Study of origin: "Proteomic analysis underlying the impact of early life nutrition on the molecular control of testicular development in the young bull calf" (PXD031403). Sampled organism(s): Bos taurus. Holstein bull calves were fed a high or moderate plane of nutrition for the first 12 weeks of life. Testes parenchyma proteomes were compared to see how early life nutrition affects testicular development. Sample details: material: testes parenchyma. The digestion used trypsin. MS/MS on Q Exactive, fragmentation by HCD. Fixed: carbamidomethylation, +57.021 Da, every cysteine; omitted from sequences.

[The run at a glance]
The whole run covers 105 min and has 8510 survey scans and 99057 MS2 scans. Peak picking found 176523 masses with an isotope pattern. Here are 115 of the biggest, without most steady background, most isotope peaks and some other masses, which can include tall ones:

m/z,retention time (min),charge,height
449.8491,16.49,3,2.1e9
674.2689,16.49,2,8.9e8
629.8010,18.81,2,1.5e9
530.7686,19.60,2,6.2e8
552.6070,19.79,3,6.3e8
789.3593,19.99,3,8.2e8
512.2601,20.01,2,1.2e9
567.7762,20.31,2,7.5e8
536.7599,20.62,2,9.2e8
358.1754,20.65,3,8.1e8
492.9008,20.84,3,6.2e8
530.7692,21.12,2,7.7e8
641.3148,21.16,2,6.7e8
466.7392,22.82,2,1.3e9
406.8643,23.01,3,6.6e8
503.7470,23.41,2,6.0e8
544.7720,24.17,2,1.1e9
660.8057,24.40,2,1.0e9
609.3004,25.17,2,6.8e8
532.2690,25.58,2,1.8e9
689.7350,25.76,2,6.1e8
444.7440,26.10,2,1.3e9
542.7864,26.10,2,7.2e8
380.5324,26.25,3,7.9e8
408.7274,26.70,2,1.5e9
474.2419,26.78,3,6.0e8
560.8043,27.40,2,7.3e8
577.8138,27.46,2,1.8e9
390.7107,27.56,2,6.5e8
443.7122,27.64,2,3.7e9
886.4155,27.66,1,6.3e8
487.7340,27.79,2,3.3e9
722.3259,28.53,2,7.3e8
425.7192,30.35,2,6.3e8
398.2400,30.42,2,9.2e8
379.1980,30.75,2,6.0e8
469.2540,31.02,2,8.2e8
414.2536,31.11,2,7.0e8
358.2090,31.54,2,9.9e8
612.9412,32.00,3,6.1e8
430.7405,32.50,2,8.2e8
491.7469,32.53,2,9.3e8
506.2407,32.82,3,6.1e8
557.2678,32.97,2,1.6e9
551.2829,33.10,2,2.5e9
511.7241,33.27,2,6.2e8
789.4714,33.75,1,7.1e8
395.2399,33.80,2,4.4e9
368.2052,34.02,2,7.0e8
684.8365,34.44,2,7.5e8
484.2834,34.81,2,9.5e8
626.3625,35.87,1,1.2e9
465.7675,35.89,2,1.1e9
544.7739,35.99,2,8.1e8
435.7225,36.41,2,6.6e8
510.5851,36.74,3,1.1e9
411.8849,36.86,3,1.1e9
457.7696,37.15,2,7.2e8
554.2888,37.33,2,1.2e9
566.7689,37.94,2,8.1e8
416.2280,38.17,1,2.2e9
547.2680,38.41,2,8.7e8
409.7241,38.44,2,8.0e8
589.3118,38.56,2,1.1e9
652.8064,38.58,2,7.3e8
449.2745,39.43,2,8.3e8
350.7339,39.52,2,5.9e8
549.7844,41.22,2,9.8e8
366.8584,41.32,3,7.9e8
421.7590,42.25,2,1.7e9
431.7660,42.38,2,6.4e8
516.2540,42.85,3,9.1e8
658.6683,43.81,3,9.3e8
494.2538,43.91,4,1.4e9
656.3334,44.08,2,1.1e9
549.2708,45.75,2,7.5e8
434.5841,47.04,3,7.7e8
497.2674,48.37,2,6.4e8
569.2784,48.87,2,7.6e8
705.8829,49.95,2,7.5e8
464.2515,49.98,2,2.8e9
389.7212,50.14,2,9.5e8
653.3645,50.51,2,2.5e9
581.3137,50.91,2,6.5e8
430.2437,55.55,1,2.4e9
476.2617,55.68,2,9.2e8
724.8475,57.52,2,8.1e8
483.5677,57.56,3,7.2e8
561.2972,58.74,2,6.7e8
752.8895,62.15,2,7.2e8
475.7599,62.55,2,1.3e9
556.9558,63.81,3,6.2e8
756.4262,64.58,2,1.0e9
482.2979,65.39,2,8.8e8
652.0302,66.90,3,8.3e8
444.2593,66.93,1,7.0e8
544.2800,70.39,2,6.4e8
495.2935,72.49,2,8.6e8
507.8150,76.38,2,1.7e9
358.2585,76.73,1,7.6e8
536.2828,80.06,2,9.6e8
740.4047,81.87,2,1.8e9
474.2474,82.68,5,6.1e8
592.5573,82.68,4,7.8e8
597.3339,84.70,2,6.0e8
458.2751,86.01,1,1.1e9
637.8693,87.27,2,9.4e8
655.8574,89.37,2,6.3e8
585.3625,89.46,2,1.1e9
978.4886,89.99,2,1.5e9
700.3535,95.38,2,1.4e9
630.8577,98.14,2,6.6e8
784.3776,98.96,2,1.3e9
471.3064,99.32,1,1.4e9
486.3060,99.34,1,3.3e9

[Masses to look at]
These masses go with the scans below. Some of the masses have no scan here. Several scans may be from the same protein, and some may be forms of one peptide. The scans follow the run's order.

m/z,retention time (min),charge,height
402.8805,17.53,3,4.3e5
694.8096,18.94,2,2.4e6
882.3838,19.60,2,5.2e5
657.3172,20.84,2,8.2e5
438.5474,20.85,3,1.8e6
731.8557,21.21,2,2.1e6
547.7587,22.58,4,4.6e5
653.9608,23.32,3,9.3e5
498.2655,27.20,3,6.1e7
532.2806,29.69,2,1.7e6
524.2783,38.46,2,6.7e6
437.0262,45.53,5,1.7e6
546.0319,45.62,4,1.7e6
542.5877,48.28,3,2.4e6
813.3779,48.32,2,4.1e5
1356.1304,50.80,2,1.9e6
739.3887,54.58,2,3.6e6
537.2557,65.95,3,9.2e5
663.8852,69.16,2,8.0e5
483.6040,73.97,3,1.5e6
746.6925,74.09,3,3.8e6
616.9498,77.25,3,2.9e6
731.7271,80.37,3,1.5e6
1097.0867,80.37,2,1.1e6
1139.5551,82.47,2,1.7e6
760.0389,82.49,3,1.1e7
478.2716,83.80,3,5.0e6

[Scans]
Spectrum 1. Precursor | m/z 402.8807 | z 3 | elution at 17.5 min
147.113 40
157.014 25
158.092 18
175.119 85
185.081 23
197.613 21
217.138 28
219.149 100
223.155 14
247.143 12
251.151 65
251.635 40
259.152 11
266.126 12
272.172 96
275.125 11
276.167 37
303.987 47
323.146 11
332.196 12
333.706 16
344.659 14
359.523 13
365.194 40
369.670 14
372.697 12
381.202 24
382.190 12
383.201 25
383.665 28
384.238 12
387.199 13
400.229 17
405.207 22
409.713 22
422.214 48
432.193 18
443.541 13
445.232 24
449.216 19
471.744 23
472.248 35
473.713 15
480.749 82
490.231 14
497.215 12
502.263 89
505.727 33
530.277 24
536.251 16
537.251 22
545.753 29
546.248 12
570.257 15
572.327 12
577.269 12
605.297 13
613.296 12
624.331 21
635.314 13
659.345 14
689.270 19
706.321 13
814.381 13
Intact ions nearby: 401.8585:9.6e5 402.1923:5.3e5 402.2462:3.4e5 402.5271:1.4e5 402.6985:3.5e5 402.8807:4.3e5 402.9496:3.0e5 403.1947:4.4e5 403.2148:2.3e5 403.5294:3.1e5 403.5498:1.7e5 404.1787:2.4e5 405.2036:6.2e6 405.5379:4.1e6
First choice: FVAAGHGKYEK
Reliability: secure
What each peak is: y1+ (147.113), a2+ (219.149), b2+ (247.143), internal AGH (266.126), internal AGHG (323.146), y6++ (381.202), y7++ (409.713), y8++ (445.232), y9-H2O++ (471.744), y9++ (480.749), y10++ (530.277), y5+ (624.331)

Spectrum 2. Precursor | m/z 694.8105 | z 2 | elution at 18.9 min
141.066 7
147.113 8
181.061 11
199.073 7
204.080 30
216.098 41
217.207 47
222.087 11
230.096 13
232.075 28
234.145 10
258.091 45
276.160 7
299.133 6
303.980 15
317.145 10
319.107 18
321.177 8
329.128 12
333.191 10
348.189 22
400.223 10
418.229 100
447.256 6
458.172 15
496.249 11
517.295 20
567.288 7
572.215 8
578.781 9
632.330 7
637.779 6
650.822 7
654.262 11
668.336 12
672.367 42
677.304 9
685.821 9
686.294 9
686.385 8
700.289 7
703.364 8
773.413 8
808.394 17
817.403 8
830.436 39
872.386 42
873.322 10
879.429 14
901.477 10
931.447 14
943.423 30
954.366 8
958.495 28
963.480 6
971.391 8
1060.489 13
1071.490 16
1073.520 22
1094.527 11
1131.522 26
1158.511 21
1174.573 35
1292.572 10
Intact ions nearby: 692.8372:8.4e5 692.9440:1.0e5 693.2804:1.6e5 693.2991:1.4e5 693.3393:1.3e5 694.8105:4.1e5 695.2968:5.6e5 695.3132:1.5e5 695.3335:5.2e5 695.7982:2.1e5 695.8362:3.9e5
First choice: PCAENNADVPSSK
Reliability: secure
What each peak is: y1+ (147.113), a2+ (230.096), y2+ (234.145), b2+ (258.091), y3+ (321.177), b3+ (329.128), y4-H2O+ (400.223), y4+ (418.229), b4+ (458.172), y5+ (517.295), b5+ (572.215), y6+ (632.330), p-NH3++ (686.294), y7+ (703.364), y8+ (817.403), y9+ (931.447), b9-NH3+ (954.366), b9+ (971.391), y10+ (1060.489), y11+ (1131.522)

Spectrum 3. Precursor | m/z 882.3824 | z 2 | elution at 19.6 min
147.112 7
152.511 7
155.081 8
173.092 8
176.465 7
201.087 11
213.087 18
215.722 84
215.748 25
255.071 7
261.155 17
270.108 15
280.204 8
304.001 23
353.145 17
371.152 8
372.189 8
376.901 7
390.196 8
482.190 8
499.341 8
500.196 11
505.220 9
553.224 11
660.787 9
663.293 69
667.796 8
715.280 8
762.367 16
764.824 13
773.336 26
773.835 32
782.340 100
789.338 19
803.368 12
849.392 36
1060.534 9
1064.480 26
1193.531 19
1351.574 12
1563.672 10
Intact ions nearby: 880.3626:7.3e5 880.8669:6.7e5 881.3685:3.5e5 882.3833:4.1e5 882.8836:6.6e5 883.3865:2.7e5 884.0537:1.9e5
First choice: EAPDGTESQSVGTDENK
Reliability: secure
What each peak is: y1+ (147.112), a2+ (173.092), b2+ (201.087), internal PD (213.087), y2+ (261.155), internal PDG (270.108), internal PDGT (371.152), y3-H2O+ (372.189), y3+ (390.196), internal PDGTE (500.196), y4+ (505.220), b6-H2O+ (553.224), y6+ (663.293), y7+ (762.367), y15-H2O++ (773.336), y15-H2O++ isotope (773.835), y15++ (782.340), y8+ (849.392), y10+ (1064.480), y11+ (1193.531), y15+ (1563.672)

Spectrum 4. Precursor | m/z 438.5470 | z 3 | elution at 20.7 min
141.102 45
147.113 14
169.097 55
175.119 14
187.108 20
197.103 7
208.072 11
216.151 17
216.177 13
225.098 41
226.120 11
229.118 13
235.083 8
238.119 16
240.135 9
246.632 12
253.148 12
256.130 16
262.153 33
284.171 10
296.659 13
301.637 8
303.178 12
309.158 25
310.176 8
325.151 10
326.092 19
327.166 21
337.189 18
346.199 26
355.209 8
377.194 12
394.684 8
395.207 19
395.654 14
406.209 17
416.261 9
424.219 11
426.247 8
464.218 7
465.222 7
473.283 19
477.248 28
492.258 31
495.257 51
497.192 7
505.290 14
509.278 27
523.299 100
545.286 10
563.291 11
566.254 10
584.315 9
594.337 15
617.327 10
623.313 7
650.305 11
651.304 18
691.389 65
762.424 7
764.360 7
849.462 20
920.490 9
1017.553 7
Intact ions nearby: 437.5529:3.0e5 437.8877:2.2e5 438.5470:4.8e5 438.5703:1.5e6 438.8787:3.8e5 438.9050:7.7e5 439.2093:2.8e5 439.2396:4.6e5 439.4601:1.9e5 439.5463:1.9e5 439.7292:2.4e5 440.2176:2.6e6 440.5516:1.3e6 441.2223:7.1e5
First choice: ALHEDM(ox)QGLQR
Reliability: probable
What each peak is: y1+ (175.119), b4++ (226.120), y2+ (303.178), y3+ (416.261), y4+ (473.283), b5+ (566.254), y5-NH3+ (584.315)
Probably mixed in: GAPAPASAPAPAAHK [z=3] - y1+ (147.113), y2+ (284.171), y3+ (355.209), y4+ (426.247), y5+ (523.299), y6+ (594.337), b8+ (623.313), y7+ (691.389), y8+ (762.424), y9+ (849.462), y10+ (920.490), y11+ (1017.553)

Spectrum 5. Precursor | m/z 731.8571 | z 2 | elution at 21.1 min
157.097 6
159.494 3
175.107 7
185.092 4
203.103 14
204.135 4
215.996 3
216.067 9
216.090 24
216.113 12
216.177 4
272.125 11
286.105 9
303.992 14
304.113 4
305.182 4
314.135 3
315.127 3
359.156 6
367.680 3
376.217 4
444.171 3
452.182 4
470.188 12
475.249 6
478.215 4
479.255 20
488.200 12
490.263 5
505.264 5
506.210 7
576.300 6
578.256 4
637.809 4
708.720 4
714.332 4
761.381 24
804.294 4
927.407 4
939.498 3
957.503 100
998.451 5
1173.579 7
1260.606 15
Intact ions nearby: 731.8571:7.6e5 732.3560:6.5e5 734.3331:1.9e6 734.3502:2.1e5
First choice: TTSSEPVGQAEATGK
Reliability: secure
What each peak is: internal VG (157.097), a2+ (175.107), b2-H2O+ (185.092), b2+ (203.103), y2+ (204.135), b3-H2O+ (272.125), internal SSE-H2O (286.105), internal SSE (304.113), y3+ (305.182), internal SEP (314.135), b4-H2O+ (359.156), y4+ (376.217), a5+ (478.215), y10++ (479.255), b5-H2O+ (488.200), y5+ (505.264), b5+ (506.210), y6+ (576.300), y8+ (761.381), y10-H2O+ (939.498), y10+ (957.503), y12+ (1173.579), y13+ (1260.606)

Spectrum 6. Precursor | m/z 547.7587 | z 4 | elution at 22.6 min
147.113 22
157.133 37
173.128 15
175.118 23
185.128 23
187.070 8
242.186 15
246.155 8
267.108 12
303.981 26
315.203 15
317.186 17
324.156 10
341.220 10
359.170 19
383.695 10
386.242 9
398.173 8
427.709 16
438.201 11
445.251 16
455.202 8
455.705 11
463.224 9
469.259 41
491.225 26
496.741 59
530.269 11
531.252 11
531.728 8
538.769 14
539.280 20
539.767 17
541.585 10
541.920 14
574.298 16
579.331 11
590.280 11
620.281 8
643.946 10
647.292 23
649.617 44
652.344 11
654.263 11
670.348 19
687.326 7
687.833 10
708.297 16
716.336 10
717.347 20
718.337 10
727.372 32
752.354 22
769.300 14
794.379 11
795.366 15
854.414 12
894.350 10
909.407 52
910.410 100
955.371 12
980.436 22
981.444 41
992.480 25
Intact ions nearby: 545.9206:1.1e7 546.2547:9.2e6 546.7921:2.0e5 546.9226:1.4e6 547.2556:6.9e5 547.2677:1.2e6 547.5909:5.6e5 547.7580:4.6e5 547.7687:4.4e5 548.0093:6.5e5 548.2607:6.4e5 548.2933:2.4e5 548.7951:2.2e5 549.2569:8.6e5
First choice: IKPPENSEDGEPENHEAPAK
Reliability: probable
What each peak is: y1+ (147.113), b2+ (242.186), y3+ (315.203), y7++ (383.695), y4+ (386.242), y9++ (496.741), y18+++ (649.617), y6+ (652.344), y9+ (992.480)
Probably mixed in: IADGYEQAAR [z=2] - y1+ (175.118), b2+ (185.128), y2+ (246.155), y4+ (445.251), y5+ (574.298), y7+ (794.379), y8+ (909.407)

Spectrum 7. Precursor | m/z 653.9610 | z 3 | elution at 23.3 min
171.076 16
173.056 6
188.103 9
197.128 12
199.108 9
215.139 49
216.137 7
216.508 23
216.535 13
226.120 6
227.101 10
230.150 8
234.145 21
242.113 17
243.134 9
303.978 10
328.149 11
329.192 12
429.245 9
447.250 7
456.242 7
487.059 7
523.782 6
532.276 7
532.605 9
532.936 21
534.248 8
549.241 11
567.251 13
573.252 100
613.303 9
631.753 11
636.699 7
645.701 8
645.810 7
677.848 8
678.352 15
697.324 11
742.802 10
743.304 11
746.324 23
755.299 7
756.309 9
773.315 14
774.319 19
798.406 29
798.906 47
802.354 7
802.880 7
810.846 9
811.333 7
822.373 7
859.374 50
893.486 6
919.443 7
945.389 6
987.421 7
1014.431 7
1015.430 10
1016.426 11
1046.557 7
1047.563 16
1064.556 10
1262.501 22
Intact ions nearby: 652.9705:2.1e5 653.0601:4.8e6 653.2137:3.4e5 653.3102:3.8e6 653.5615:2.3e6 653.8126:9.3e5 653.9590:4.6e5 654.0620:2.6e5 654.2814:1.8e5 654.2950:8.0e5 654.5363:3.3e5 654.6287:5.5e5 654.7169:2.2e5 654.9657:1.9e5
First choice: EIPETKPQDGEEEEDSK
Reliability: probable
What each peak is: a2+ (215.139), y2-H2O+ (216.137), y2+ (234.145), b2+ (243.134), internal PET (328.149), internal PETK (456.242), y15+++ (573.252), y11++ (631.753), y13++ (746.324), y14++ (810.846), y15++ (859.374), y11+ (1262.501)

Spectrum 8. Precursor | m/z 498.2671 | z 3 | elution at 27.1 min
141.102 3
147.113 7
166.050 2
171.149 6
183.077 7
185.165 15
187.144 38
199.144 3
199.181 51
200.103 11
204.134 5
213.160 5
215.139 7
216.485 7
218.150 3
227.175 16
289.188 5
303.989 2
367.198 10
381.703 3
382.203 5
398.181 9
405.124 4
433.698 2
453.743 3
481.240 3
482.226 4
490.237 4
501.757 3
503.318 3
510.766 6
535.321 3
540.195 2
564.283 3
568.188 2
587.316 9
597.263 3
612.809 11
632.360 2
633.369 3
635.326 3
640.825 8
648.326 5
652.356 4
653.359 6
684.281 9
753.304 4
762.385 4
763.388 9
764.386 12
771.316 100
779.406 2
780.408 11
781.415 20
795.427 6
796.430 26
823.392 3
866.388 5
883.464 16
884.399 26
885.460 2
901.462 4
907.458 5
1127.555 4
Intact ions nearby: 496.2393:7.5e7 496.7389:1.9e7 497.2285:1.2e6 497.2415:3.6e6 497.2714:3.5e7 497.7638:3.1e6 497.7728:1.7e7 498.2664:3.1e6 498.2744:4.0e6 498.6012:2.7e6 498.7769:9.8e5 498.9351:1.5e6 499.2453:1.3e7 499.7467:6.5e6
First choice: VLPYHPAQP(ox)GQAAK
Reliability: uncertain
What each peak is: y1+ (147.113), a2+ (185.165), b2+ (213.160), y2+ (218.150), y3+ (289.188), b8++ (453.743), b9-NH3++ (501.757), y10++ (510.766), y6+ (587.316), y12++ (640.825), y9+ (883.464)

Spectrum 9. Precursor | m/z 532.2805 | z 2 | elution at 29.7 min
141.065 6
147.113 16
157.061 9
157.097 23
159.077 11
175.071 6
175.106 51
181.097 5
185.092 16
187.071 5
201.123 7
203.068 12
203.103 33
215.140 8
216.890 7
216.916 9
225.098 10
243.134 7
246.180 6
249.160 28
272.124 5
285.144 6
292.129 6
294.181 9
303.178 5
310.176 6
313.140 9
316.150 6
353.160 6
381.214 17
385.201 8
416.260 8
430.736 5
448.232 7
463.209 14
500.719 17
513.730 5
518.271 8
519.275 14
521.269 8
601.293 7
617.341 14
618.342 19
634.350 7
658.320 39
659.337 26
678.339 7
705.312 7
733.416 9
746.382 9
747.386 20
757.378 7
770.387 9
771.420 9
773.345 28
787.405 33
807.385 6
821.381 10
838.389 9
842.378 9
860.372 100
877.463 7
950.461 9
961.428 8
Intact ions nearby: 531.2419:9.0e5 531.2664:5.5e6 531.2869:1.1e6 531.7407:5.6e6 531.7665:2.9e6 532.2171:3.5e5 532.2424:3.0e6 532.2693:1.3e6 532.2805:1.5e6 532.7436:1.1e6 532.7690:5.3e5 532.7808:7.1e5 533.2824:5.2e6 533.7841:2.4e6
First choice: LYQDQLQR
Reliability: probable
What each peak is: a2+ (249.160), y2+ (303.178), y6-H2O++ (385.201), y3+ (416.260), y5+ (659.337), y6-NH3+ (770.387), y6+ (787.405), y7+ (950.461)
Probably mixed in: TTSDGGYSFK [z=2] - y1+ (147.113), b2+ (203.103), y2+ (294.181), y3+ (381.214), y5+ (601.293), y6+ (658.320), y7+ (773.345), y8+ (860.372), y9+ (961.428)

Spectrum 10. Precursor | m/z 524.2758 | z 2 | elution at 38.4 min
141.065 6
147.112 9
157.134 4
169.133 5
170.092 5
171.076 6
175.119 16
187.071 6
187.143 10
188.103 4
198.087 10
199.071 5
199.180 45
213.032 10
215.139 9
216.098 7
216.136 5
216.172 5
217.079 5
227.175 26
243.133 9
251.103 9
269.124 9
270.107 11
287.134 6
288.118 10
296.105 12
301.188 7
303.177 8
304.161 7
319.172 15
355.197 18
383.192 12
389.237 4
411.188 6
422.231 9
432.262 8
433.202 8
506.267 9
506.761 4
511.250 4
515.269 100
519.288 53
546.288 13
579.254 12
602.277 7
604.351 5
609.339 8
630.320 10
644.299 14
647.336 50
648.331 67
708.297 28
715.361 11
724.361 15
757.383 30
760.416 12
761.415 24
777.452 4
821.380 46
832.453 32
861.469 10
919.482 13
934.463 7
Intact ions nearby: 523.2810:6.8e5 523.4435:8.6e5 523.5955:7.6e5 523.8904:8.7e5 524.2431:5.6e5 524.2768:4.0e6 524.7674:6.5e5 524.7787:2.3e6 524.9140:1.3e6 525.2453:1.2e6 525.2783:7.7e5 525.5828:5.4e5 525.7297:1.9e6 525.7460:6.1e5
First choice: QSALESLGSR
Reliability: secure
What each peak is: y1+ (175.119), a2+ (188.103), b2-H2O+ (198.087), b2-NH3+ (199.071), internal LE-CO (215.139), b2+ (216.098), internal ES (217.079), internal LE (243.133), b3-H2O+ (269.124), b3-NH3+ (270.107), b3+ (287.134), y3+ (319.172), b4-NH3+ (383.192), b5-H2O+ (511.250), p-H2O++ (515.269), y5+ (519.288), y6-H2O+ (630.320), y6+ (648.331), y7+ (761.415), y8+ (832.453), y9+ (919.482)
Probably mixed in: ADTLTLEER [z=2] - b2+ (187.071), b3+ (288.118), y2+ (304.161), y3+ (433.202), y4+ (546.288), y5+ (647.336), y6+ (760.416), y7+ (861.469)

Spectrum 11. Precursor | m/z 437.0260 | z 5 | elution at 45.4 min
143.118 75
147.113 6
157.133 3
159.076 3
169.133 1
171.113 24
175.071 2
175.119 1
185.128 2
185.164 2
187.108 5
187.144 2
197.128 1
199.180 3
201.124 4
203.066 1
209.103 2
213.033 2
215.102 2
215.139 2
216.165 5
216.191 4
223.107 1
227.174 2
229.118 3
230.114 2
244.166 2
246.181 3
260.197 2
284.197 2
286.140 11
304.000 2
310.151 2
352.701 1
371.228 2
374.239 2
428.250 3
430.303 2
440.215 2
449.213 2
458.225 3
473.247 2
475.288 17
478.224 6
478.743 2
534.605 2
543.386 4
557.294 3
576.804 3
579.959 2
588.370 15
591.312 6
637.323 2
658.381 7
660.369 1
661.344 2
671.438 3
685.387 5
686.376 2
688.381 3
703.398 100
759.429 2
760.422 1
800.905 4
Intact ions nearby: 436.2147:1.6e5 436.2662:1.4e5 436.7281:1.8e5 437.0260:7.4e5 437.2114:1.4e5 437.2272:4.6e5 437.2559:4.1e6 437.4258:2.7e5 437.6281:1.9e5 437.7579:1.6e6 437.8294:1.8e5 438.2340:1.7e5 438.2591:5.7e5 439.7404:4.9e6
First choice: SALTAHPVHDPVHMYQLHK
Reliability: probable
What each peak is: y1+ (147.113), b2+ (159.076), a3+ (244.166), y7++ (478.743), y9++ (576.804), y14+++ (579.959), y16+++ (637.323), y5+ (688.381), y13++ (800.905)

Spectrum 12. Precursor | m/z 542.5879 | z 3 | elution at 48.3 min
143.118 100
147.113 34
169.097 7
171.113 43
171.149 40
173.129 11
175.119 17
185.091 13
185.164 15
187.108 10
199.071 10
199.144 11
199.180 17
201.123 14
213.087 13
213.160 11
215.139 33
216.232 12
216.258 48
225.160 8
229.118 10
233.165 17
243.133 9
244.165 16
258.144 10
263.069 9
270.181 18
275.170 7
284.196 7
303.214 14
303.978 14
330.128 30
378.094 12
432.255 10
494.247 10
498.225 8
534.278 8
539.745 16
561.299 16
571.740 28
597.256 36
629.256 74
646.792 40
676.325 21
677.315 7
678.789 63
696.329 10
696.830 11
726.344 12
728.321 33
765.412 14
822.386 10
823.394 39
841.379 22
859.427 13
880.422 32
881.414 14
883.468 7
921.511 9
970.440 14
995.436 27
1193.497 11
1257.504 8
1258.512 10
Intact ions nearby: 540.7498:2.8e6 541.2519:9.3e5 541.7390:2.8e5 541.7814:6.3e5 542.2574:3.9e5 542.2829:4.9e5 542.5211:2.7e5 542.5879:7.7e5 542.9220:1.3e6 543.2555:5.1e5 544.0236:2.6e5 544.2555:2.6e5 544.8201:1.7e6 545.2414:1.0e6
First choice: GLVVDM(ox)DGFDEERK
Reliability: secure
What each peak is: a2+ (143.118), y1+ (147.113), b2+ (171.113), internal VV-CO (171.149), internal LV-CO (185.164), internal VV (199.144), internal LV (213.160), internal DM(ox) (263.069), b3+ (270.181), y2+ (303.214), internal DM(ox)D (378.094), y3+ (432.255), y8++ (498.225), y9-CH4SO++ (539.745), y4+ (561.299), y9++ (571.740), y10-CH4SO++ (597.256), y10++ (629.256), y11-CH4SO++ (646.792), y5+ (676.325), y11++ (678.789), y12-CH4SO++ (696.329), y12-CH4SO++ isotope (696.830), y12++ (728.321), y6+ (823.394), y7+ (880.422), y8+ (995.436), y10+ (1257.504), y10+ isotope (1258.512)

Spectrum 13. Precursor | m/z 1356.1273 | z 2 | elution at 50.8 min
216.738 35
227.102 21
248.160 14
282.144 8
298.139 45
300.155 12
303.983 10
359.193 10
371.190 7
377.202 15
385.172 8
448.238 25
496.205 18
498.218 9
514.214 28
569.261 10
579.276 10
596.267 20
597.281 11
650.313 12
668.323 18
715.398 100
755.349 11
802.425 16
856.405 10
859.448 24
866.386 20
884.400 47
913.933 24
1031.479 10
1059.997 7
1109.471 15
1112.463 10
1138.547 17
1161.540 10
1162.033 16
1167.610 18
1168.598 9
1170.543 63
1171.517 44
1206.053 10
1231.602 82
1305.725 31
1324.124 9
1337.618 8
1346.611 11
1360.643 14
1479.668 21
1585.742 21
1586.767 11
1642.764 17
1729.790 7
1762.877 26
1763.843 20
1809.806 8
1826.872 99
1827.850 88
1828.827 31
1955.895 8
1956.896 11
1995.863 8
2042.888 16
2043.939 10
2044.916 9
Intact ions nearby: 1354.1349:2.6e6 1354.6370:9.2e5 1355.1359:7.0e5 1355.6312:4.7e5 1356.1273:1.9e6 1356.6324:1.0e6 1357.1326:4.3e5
First choice: EGLAPEASEPSGPQEPM(ox)QGSPGLAETK via the M+1 peak
Reliability: favoured
Lower-ranked matches: EGLAPEASEPSGPQEP(ox)MQGSPGLAETK via the M+1 peak [outside chance]
Positional isomers that this scan does not fully resolve.
What each peak is for the first candidate: internal PE (227.102), y2+ (248.160), b3-H2O+ (282.144), internal APE (298.139), b3+ (300.155), y3-H2O+ (359.193), b4+ (371.190), y3+ (377.202), internal PEAS (385.172), y4+ (448.238), internal PEASE (514.214), b6-H2O+ (579.276), internal PSGPQE (596.267), b6+ (597.281), b7-H2O+ (650.313), b7+ (668.323), y7+ (715.398), b8+ (755.349), y8+ (802.425), y17-H2O++ (856.405), y9+ (859.448), b9-H2O+ (866.386), b9+ (884.400), y18++ (913.933), y23-H2O++ (1161.540), y23-NH3++ (1162.033), y23++ (1170.543), y24++ (1206.053), y12+ (1231.602), p-H2O++ (1346.611), y13+ (1360.643), b15+ (1479.668), y15+ (1585.742), y16+ (1642.764), y17+ (1729.790), y18-NH3+ (1809.806), y18+ (1826.872), y19+ (1955.895), y19+ isotope (1956.896), b20+ (1995.863)

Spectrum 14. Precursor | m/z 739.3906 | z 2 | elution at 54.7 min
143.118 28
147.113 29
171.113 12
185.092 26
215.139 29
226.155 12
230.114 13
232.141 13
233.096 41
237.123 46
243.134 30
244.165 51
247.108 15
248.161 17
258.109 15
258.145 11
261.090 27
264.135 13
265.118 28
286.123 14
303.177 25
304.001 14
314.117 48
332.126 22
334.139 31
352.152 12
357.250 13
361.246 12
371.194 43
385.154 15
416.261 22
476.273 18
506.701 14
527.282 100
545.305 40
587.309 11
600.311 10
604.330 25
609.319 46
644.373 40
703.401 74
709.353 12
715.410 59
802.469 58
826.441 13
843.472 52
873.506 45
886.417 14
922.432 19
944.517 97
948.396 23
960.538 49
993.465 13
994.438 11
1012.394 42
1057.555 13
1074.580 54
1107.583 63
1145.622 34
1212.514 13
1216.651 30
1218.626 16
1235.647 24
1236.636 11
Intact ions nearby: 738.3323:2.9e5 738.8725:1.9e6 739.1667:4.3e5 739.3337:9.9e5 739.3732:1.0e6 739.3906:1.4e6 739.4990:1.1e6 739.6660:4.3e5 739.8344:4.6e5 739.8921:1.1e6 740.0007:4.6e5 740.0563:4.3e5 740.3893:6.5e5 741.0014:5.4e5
First choice: LEQYTQAVEIAGR
Reliability: probable
What each peak is: a2+ (215.139), y2+ (232.141), b2+ (243.134), y3+ (303.177), b3+ (371.194), y4+ (416.261), y5+ (545.305), y11-H2O++ (609.319), y6+ (644.373), y7+ (715.410), y8-NH3+ (826.441), y8+ (843.472), y9+ (944.517), y10+ (1107.583), y11-NH3+ (1218.626), y11+ (1235.647)
Probably mixed in: EMAANSAVVQDITK [z=2] - y1+ (147.113), y2+ (248.161), b2+ (261.090), b3+ (332.126), y3+ (361.246), y4+ (476.273), y5+ (604.330), y6+ (703.401), y7+ (802.469), y8+ (873.506), y9+ (960.538), y10+ (1074.580), y11+ (1145.622), y12+ (1216.651)

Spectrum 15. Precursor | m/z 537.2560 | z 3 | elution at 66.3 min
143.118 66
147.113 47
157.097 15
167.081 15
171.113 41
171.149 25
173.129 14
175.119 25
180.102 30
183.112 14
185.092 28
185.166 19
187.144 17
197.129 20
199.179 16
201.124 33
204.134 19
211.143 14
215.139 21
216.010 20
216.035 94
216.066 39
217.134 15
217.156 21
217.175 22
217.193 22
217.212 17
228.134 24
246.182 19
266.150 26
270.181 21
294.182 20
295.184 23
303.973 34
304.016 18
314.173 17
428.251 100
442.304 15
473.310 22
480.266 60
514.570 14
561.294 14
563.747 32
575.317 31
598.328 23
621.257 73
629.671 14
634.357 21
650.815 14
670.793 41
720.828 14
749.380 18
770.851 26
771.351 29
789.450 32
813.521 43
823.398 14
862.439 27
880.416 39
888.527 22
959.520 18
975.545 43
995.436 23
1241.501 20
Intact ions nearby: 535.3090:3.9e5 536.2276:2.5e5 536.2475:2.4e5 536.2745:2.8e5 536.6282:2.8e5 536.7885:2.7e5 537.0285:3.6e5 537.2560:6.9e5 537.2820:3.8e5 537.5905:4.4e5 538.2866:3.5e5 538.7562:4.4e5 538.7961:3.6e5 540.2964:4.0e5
Compared with scan 12, the neutral mass is about 16.00 Da lighter. Shared peaks include scan 12's b2+, b3+, y1+, y4+, y6+, y7+ and y8+. Moved by the same mass, divided by the ion's charge: scan 12's y9++ to 563.747, y10+ to 1241.501, y10++ to 621.257, y11++ to 670.793.
First choice: GLVVDMDGFDEERK
Reliability: secure
What each peak is: a2+ (143.118), y1+ (147.113), b2+ (171.113), b3+ (270.181), internal VVD (314.173), y4+ (561.294), y9++ (563.747), y10++ (621.257), y11++ (670.793), y6+ (823.398), y7+ (880.416), y8+ (995.436), y10+ (1241.501)

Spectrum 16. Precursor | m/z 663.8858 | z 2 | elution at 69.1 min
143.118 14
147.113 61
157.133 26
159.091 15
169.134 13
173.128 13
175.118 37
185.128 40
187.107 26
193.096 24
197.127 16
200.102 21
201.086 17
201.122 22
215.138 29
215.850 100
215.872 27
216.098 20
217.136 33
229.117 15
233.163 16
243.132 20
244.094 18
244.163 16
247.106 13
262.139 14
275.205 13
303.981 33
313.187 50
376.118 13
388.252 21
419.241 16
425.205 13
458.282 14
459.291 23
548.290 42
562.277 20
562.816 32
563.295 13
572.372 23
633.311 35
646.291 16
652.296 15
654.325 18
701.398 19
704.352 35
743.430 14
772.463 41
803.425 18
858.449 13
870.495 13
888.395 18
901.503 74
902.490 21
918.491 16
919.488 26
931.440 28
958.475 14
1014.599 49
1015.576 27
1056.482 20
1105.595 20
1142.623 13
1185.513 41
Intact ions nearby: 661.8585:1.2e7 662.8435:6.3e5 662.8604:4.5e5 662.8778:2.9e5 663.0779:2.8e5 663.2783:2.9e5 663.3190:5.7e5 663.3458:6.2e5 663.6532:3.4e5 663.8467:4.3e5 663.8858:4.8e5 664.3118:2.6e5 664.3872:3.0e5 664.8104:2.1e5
First choice: IAQLEAELALQK
Reliability: secure
What each peak is: y1+ (147.113), a2+ (157.133), b2+ (185.128), b3+ (313.187), y3+ (388.252), y4+ (459.291), y10-H2O++ (562.816), y5+ (572.372), y7+ (772.463), y8+ (901.503), y9+ (1014.599), y10+ (1142.623)

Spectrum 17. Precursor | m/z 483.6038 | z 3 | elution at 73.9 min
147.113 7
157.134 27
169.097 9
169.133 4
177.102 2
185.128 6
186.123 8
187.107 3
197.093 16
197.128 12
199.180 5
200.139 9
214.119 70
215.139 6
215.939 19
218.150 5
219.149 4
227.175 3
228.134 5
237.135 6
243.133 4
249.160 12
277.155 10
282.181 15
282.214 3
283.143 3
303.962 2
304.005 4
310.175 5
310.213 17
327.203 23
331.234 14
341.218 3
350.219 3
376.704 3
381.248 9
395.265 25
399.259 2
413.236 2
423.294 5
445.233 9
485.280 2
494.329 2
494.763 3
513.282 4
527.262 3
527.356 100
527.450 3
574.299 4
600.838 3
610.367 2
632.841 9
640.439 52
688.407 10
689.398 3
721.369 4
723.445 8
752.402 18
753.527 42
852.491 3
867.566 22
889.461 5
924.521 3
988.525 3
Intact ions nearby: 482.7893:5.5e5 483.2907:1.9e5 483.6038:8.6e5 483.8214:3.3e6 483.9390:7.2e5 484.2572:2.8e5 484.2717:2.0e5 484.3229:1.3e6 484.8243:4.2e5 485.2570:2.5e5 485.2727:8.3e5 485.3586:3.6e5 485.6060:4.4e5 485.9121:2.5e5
First choice: ALYIVHPTM(ox)FIK
Reliability: probable
What each peak is: y1+ (147.113), a2+ (157.134), b2+ (185.128), y6++ (376.704), y7-CH4SO++ (413.236), y7++ (445.233), y8++ (494.763), y10-CH4SO++ (600.838), y10++ (632.841), y6-CH4SO+ (688.407), y6+ (752.402), y7+ (889.461), y8+ (988.525)

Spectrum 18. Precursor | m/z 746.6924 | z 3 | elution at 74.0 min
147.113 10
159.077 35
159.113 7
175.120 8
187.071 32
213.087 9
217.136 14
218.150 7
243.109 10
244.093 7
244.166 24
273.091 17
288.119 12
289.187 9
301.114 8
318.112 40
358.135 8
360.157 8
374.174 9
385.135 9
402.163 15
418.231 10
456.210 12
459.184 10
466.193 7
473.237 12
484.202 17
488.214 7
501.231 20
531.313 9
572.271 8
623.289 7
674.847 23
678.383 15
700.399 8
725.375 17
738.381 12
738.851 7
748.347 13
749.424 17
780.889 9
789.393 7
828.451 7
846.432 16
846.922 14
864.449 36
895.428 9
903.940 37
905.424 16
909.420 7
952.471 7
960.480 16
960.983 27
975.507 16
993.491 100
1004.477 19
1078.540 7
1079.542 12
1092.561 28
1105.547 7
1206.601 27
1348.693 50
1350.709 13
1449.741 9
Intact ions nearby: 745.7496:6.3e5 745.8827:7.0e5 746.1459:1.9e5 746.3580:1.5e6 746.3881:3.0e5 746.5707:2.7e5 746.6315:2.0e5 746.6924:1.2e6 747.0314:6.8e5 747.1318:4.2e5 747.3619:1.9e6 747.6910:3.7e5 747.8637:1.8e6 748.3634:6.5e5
First choice: unassigned

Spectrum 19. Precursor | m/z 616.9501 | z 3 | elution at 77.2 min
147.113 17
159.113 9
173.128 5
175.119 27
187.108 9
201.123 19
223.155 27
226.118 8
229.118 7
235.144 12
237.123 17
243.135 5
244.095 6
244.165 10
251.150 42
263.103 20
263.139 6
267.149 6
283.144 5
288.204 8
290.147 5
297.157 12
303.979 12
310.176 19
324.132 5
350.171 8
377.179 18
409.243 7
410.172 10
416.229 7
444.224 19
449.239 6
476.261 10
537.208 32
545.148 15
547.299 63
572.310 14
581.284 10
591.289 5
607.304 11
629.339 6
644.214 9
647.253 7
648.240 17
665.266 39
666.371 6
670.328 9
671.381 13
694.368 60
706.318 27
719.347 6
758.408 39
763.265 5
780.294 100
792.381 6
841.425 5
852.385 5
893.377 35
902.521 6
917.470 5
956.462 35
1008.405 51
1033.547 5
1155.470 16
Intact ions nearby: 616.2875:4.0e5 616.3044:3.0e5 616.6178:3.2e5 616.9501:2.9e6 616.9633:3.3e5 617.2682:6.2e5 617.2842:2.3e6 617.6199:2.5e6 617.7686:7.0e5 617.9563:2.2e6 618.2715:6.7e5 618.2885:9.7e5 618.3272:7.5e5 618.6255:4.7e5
First choice: HIPGAAFFDIDQCSDR
Reliability: secure
What each peak is: y1+ (175.119), internal DI-CO (201.123), a2+ (223.155), internal PGA (226.118), internal DI (229.118), internal DQ (244.095), b2+ (251.150), internal FD (263.103), y2+ (290.147), internal PGAA (297.157), y5-H2O++ (324.132), y3+ (377.179), internal FFD (410.172), internal PGAAF (444.224), b5+ (476.261), y4+ (537.208), b6+ (547.299), internal PGAAFF (591.289), y5-H2O+ (647.253), y5-NH3+ (648.240), y5+ (665.266), a7+ (666.371), b7+ (694.368), y6-NH3+ (763.265), y6+ (780.294), y7+ (893.377), b9+ (956.462), y8+ (1008.405), y9+ (1155.470)

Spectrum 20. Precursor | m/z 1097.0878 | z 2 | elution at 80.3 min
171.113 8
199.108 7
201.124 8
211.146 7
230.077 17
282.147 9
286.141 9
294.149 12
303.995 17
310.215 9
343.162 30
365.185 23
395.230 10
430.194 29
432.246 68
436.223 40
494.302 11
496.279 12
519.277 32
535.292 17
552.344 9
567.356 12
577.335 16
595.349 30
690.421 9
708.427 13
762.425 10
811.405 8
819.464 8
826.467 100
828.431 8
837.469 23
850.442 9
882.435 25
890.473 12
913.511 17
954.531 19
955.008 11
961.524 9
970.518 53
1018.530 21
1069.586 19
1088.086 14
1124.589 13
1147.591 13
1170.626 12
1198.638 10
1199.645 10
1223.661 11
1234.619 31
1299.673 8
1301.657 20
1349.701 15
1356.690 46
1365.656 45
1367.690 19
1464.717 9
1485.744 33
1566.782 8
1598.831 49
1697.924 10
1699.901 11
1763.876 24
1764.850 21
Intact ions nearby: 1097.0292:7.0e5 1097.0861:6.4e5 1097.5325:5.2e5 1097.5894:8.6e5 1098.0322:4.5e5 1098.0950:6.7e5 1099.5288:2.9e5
First choice: TPSPLVLEGTEVGSPPLSPSTK
Reliability: secure
What each peak is: a2+ (171.113), b2+ (199.108), internal LS (201.124), internal PL (211.146), internal PSP (282.147), b3+ (286.141), internal PLV (310.215), b4-H2O+ (365.185), internal PSPL (395.230), y4+ (432.246), internal PSPLV (494.302), b5+ (496.279), y5+ (519.277), y11++ (535.292), b6-H2O+ (577.335), b6+ (595.349), b7-H2O+ (690.421), b7+ (708.427), b8-H2O+ (819.464), y8+ (826.467), b8+ (837.469), y9+ (913.511), y19++ (954.531), y10+ (970.518), y11+ (1069.586), p-H2O++ (1088.086), b11+ (1124.589), y12+ (1198.638), y12+ isotope (1199.645), b12+ (1223.661), y13+ (1299.673), b14-H2O+ (1349.701), y14+ (1356.690), b14+ (1367.690), y15+ (1485.744), y16+ (1598.831), y17+ (1697.924)
Probably mixed in: NDLSPTTVMSEGAQNIVAAM(ox)K [z=2] - b2+ (230.077), y2+ (294.149), b3+ (343.162), b4+ (430.194), y4+ (436.223), y8+ (890.473), y10+ (1018.530), y13+ (1365.656), y14+ (1464.717), y17+ (1763.876)

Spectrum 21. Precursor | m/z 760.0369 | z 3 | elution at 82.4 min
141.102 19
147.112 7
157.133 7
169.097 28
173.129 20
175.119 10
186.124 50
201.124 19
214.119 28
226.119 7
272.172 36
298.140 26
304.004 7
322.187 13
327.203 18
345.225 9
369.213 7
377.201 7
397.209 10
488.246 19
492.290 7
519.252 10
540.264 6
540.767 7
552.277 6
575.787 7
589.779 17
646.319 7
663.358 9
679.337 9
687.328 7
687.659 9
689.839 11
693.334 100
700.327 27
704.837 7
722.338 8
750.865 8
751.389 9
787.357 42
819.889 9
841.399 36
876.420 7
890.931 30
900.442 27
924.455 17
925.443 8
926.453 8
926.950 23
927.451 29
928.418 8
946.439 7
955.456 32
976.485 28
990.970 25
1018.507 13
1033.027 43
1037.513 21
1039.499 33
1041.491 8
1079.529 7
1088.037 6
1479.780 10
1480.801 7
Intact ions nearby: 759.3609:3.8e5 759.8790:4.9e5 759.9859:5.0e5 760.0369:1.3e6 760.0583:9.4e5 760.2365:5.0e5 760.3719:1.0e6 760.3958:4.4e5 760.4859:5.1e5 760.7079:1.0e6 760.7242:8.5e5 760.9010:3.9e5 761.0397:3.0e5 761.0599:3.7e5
First choice: LSPAEVCLEELHLSPDSEPR
Reliability: secure
What each peak is: a2+ (173.129), y1+ (175.119), b2+ (201.124), y2+ (272.172), internal PAE (298.140), b4+ (369.213), internal PAEV (397.209), y4+ (488.246), y9++ (519.252), b12++ (689.839), y18+++ (693.334), y6+ (700.327), y12++ (704.837), y7+ (787.357), y14++ (841.399), y15++ (890.931), y8+ (900.442), y16-H2O++ (946.439), y16++ (955.456), y17++ (990.970), y9+ (1037.513), y18++ (1039.499)

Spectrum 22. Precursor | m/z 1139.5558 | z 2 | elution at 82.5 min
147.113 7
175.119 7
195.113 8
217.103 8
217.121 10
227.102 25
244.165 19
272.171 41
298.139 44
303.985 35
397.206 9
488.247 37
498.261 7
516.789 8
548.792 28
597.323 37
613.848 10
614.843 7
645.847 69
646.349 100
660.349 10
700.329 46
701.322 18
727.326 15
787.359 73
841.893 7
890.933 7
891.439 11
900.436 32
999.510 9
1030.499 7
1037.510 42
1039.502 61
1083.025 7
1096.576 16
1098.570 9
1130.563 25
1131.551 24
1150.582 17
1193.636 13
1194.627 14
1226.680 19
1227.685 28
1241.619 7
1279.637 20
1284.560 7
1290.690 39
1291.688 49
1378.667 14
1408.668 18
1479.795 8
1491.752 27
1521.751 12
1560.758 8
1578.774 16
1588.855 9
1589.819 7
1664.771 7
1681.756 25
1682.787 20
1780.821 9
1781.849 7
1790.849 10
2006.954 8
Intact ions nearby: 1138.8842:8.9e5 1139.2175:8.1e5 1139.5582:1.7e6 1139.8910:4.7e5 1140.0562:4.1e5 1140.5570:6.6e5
Same neutral mass as scan 21, at another charge and at about the same time. Shared peaks include that scan's y2+, y4+, y6+, y7+, y8+, y9+, y15++ and y18++.
First choice: LSPAEVCLEELHLSPDSEPR
Reliability: secure
What each peak is: y1+ (175.119), internal EP (227.102), y2+ (272.171), internal PAE (298.139), internal PAEV (397.206), y4+ (488.247), b5+ (498.261), b6+ (597.323), y6+ (700.329), y7+ (787.359), y15++ (890.933), y15++ isotope (891.439), y8+ (900.436), y18-H2O++ (1030.499), y9+ (1037.510), y18++ (1039.502), y19++ (1083.025), p-H2O++ (1130.563), y10+ (1150.582), b11+ (1241.619), y11+ (1279.637), b12+ (1378.667), y12+ (1408.668), b13+ (1491.752), y13+ (1521.751), b14-H2O+ (1560.758), b14+ (1578.774), y14-NH3+ (1664.771), y14+ (1681.756), y15+ (1780.821), b16+ (1790.849), b18+ (2006.954)
Probably mixed in: SAENPEVTAQQEVDTDLPEAPPPPLEPAVM(ox)AR [z=3] - y6+ (660.349), b7+ (727.326), y10+ (1096.576), y11+ (1193.636), y12+ (1290.690)

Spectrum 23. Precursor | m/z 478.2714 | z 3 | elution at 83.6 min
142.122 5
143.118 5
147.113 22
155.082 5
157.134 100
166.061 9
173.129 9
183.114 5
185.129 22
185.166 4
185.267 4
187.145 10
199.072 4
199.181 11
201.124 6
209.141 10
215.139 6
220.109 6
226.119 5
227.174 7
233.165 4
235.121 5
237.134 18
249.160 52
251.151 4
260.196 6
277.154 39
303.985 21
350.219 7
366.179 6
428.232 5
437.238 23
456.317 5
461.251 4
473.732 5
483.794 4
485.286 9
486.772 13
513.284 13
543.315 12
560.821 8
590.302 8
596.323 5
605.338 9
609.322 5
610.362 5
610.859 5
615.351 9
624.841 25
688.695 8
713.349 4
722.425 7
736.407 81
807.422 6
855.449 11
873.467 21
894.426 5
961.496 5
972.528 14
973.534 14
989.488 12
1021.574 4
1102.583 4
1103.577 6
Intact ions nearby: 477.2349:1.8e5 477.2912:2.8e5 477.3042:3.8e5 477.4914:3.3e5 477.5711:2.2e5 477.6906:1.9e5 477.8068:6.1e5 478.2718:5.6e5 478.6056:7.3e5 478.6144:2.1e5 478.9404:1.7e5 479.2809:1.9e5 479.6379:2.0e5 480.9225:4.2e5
Against scan 17, the neutral mass is about 16.00 Da lighter. Shared peaks include scan 17's b2+ and y1+. Moved by the same mass, divided by the ion's charge: scan 17's y6+ to 736.407, y7+ to 873.467, y7++ to 437.238, y8+ to 972.528, y8++ to 486.772.
First choice: ALYIVHPTMFIK
Reliability: secure
What each peak is: y1+ (147.113), a2+ (157.134), b2+ (185.129), internal VH-CO (209.141), internal HP (235.121), internal VH (237.134), internal LY-CO (249.160), y2+ (260.196), internal LY (277.154), internal IVH (350.219), y7-H2O++ (428.232), y7++ (437.238), y8++ (486.772), internal YIVH (513.284), y9++ (543.315), internal PTMFI (590.302), y10++ (624.841), y6+ (736.407), y7-H2O+ (855.449), y7+ (873.467), y8+ (972.528), y8+ isotope (973.534)

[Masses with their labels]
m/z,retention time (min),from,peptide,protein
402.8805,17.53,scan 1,FVAAGHGKYEK,LSP1
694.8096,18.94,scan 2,PCAENNADVPSSK,LYAR
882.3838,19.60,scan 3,EAPDGTESQSVGTDENK,ARHGAP18
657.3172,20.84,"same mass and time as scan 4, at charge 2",ALHEDM(ox)QGLQR,SMTNL2
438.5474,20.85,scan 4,ALHEDM(ox)QGLQR,SMTNL2
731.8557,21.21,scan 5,TTSSEPVGQAEATGK,WTAP
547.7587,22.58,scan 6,IKPPENSEDGEPENHEAPAK,LYAR
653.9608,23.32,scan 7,EIPETKPQDGEEEEDSK,FLVCR2
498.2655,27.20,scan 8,VLPYHPAQP(ox)GQAAK (only a guess),"CHPF, if the peptide is right"
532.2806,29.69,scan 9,LYQDQLQR,TOR1B
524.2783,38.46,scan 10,QSALESLGSR,CHPF
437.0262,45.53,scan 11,SALTAHPVHDPVHMYQLHK,CHPF
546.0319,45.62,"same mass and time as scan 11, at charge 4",SALTAHPVHDPVHMYQLHK,CHPF
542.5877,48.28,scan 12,GLVVDM(ox)DGFDEERK,AARS1
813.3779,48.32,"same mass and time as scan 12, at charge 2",GLVVDM(ox)DGFDEERK,AARS1
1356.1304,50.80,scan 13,EGLAPEASEPSGPQEPM(ox)QGSPGLAETK via the M+1 peak (site uncertain),LSP1
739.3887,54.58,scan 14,LEQYTQAVEIAGR,LSP1
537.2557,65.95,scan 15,GLVVDMDGFDEERK,AARS1
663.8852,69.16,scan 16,IAQLEAELALQK,WTAP
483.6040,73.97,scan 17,ALYIVHPTM(ox)FIK,ARHGAP1
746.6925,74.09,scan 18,unknown,-
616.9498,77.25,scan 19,HIPGAAFFDIDQCSDR,MPST
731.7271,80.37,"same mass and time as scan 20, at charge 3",TPSPLVLEGTEVGSPPLSPSTK,LSP1
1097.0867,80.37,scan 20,TPSPLVLEGTEVGSPPLSPSTK,LSP1
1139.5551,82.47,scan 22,LSPAEVCLEELHLSPDSEPR,LSP1
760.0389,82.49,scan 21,LSPAEVCLEELHLSPDSEPR,LSP1
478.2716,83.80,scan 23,ALYIVHPTMFIK,ARHGAP1

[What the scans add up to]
- Scans 1, 13, 14, 20, 21 and 22: 5 peptides of Lymphocyte specific protein 1 (LSP1, A0AAA9S939). These scans cover residues 311-357, 371-392, 426-438 and 515-525 of its 534 residues.
- Scans 2 and 6: 2 peptides of Cell growth-regulating nucleolar protein (LYAR, A0AAA9RX06). These scans cover residues 161-173 and 290-309 of its 387 residues.
- Scans 5 and 16: 2 peptides of Pre-mRNA-splicing regulator WTAP (WTAP, F1MN80). These scans cover residues 180-191 and 254-268 of its 396 residues.
- Scans 10 and 11: 2 peptides of Hexosyltransferase (CHPF, E1BMM8). These scans cover residues 320-338 and 750-759 of its 775 residues. Scan 8 may belong here too.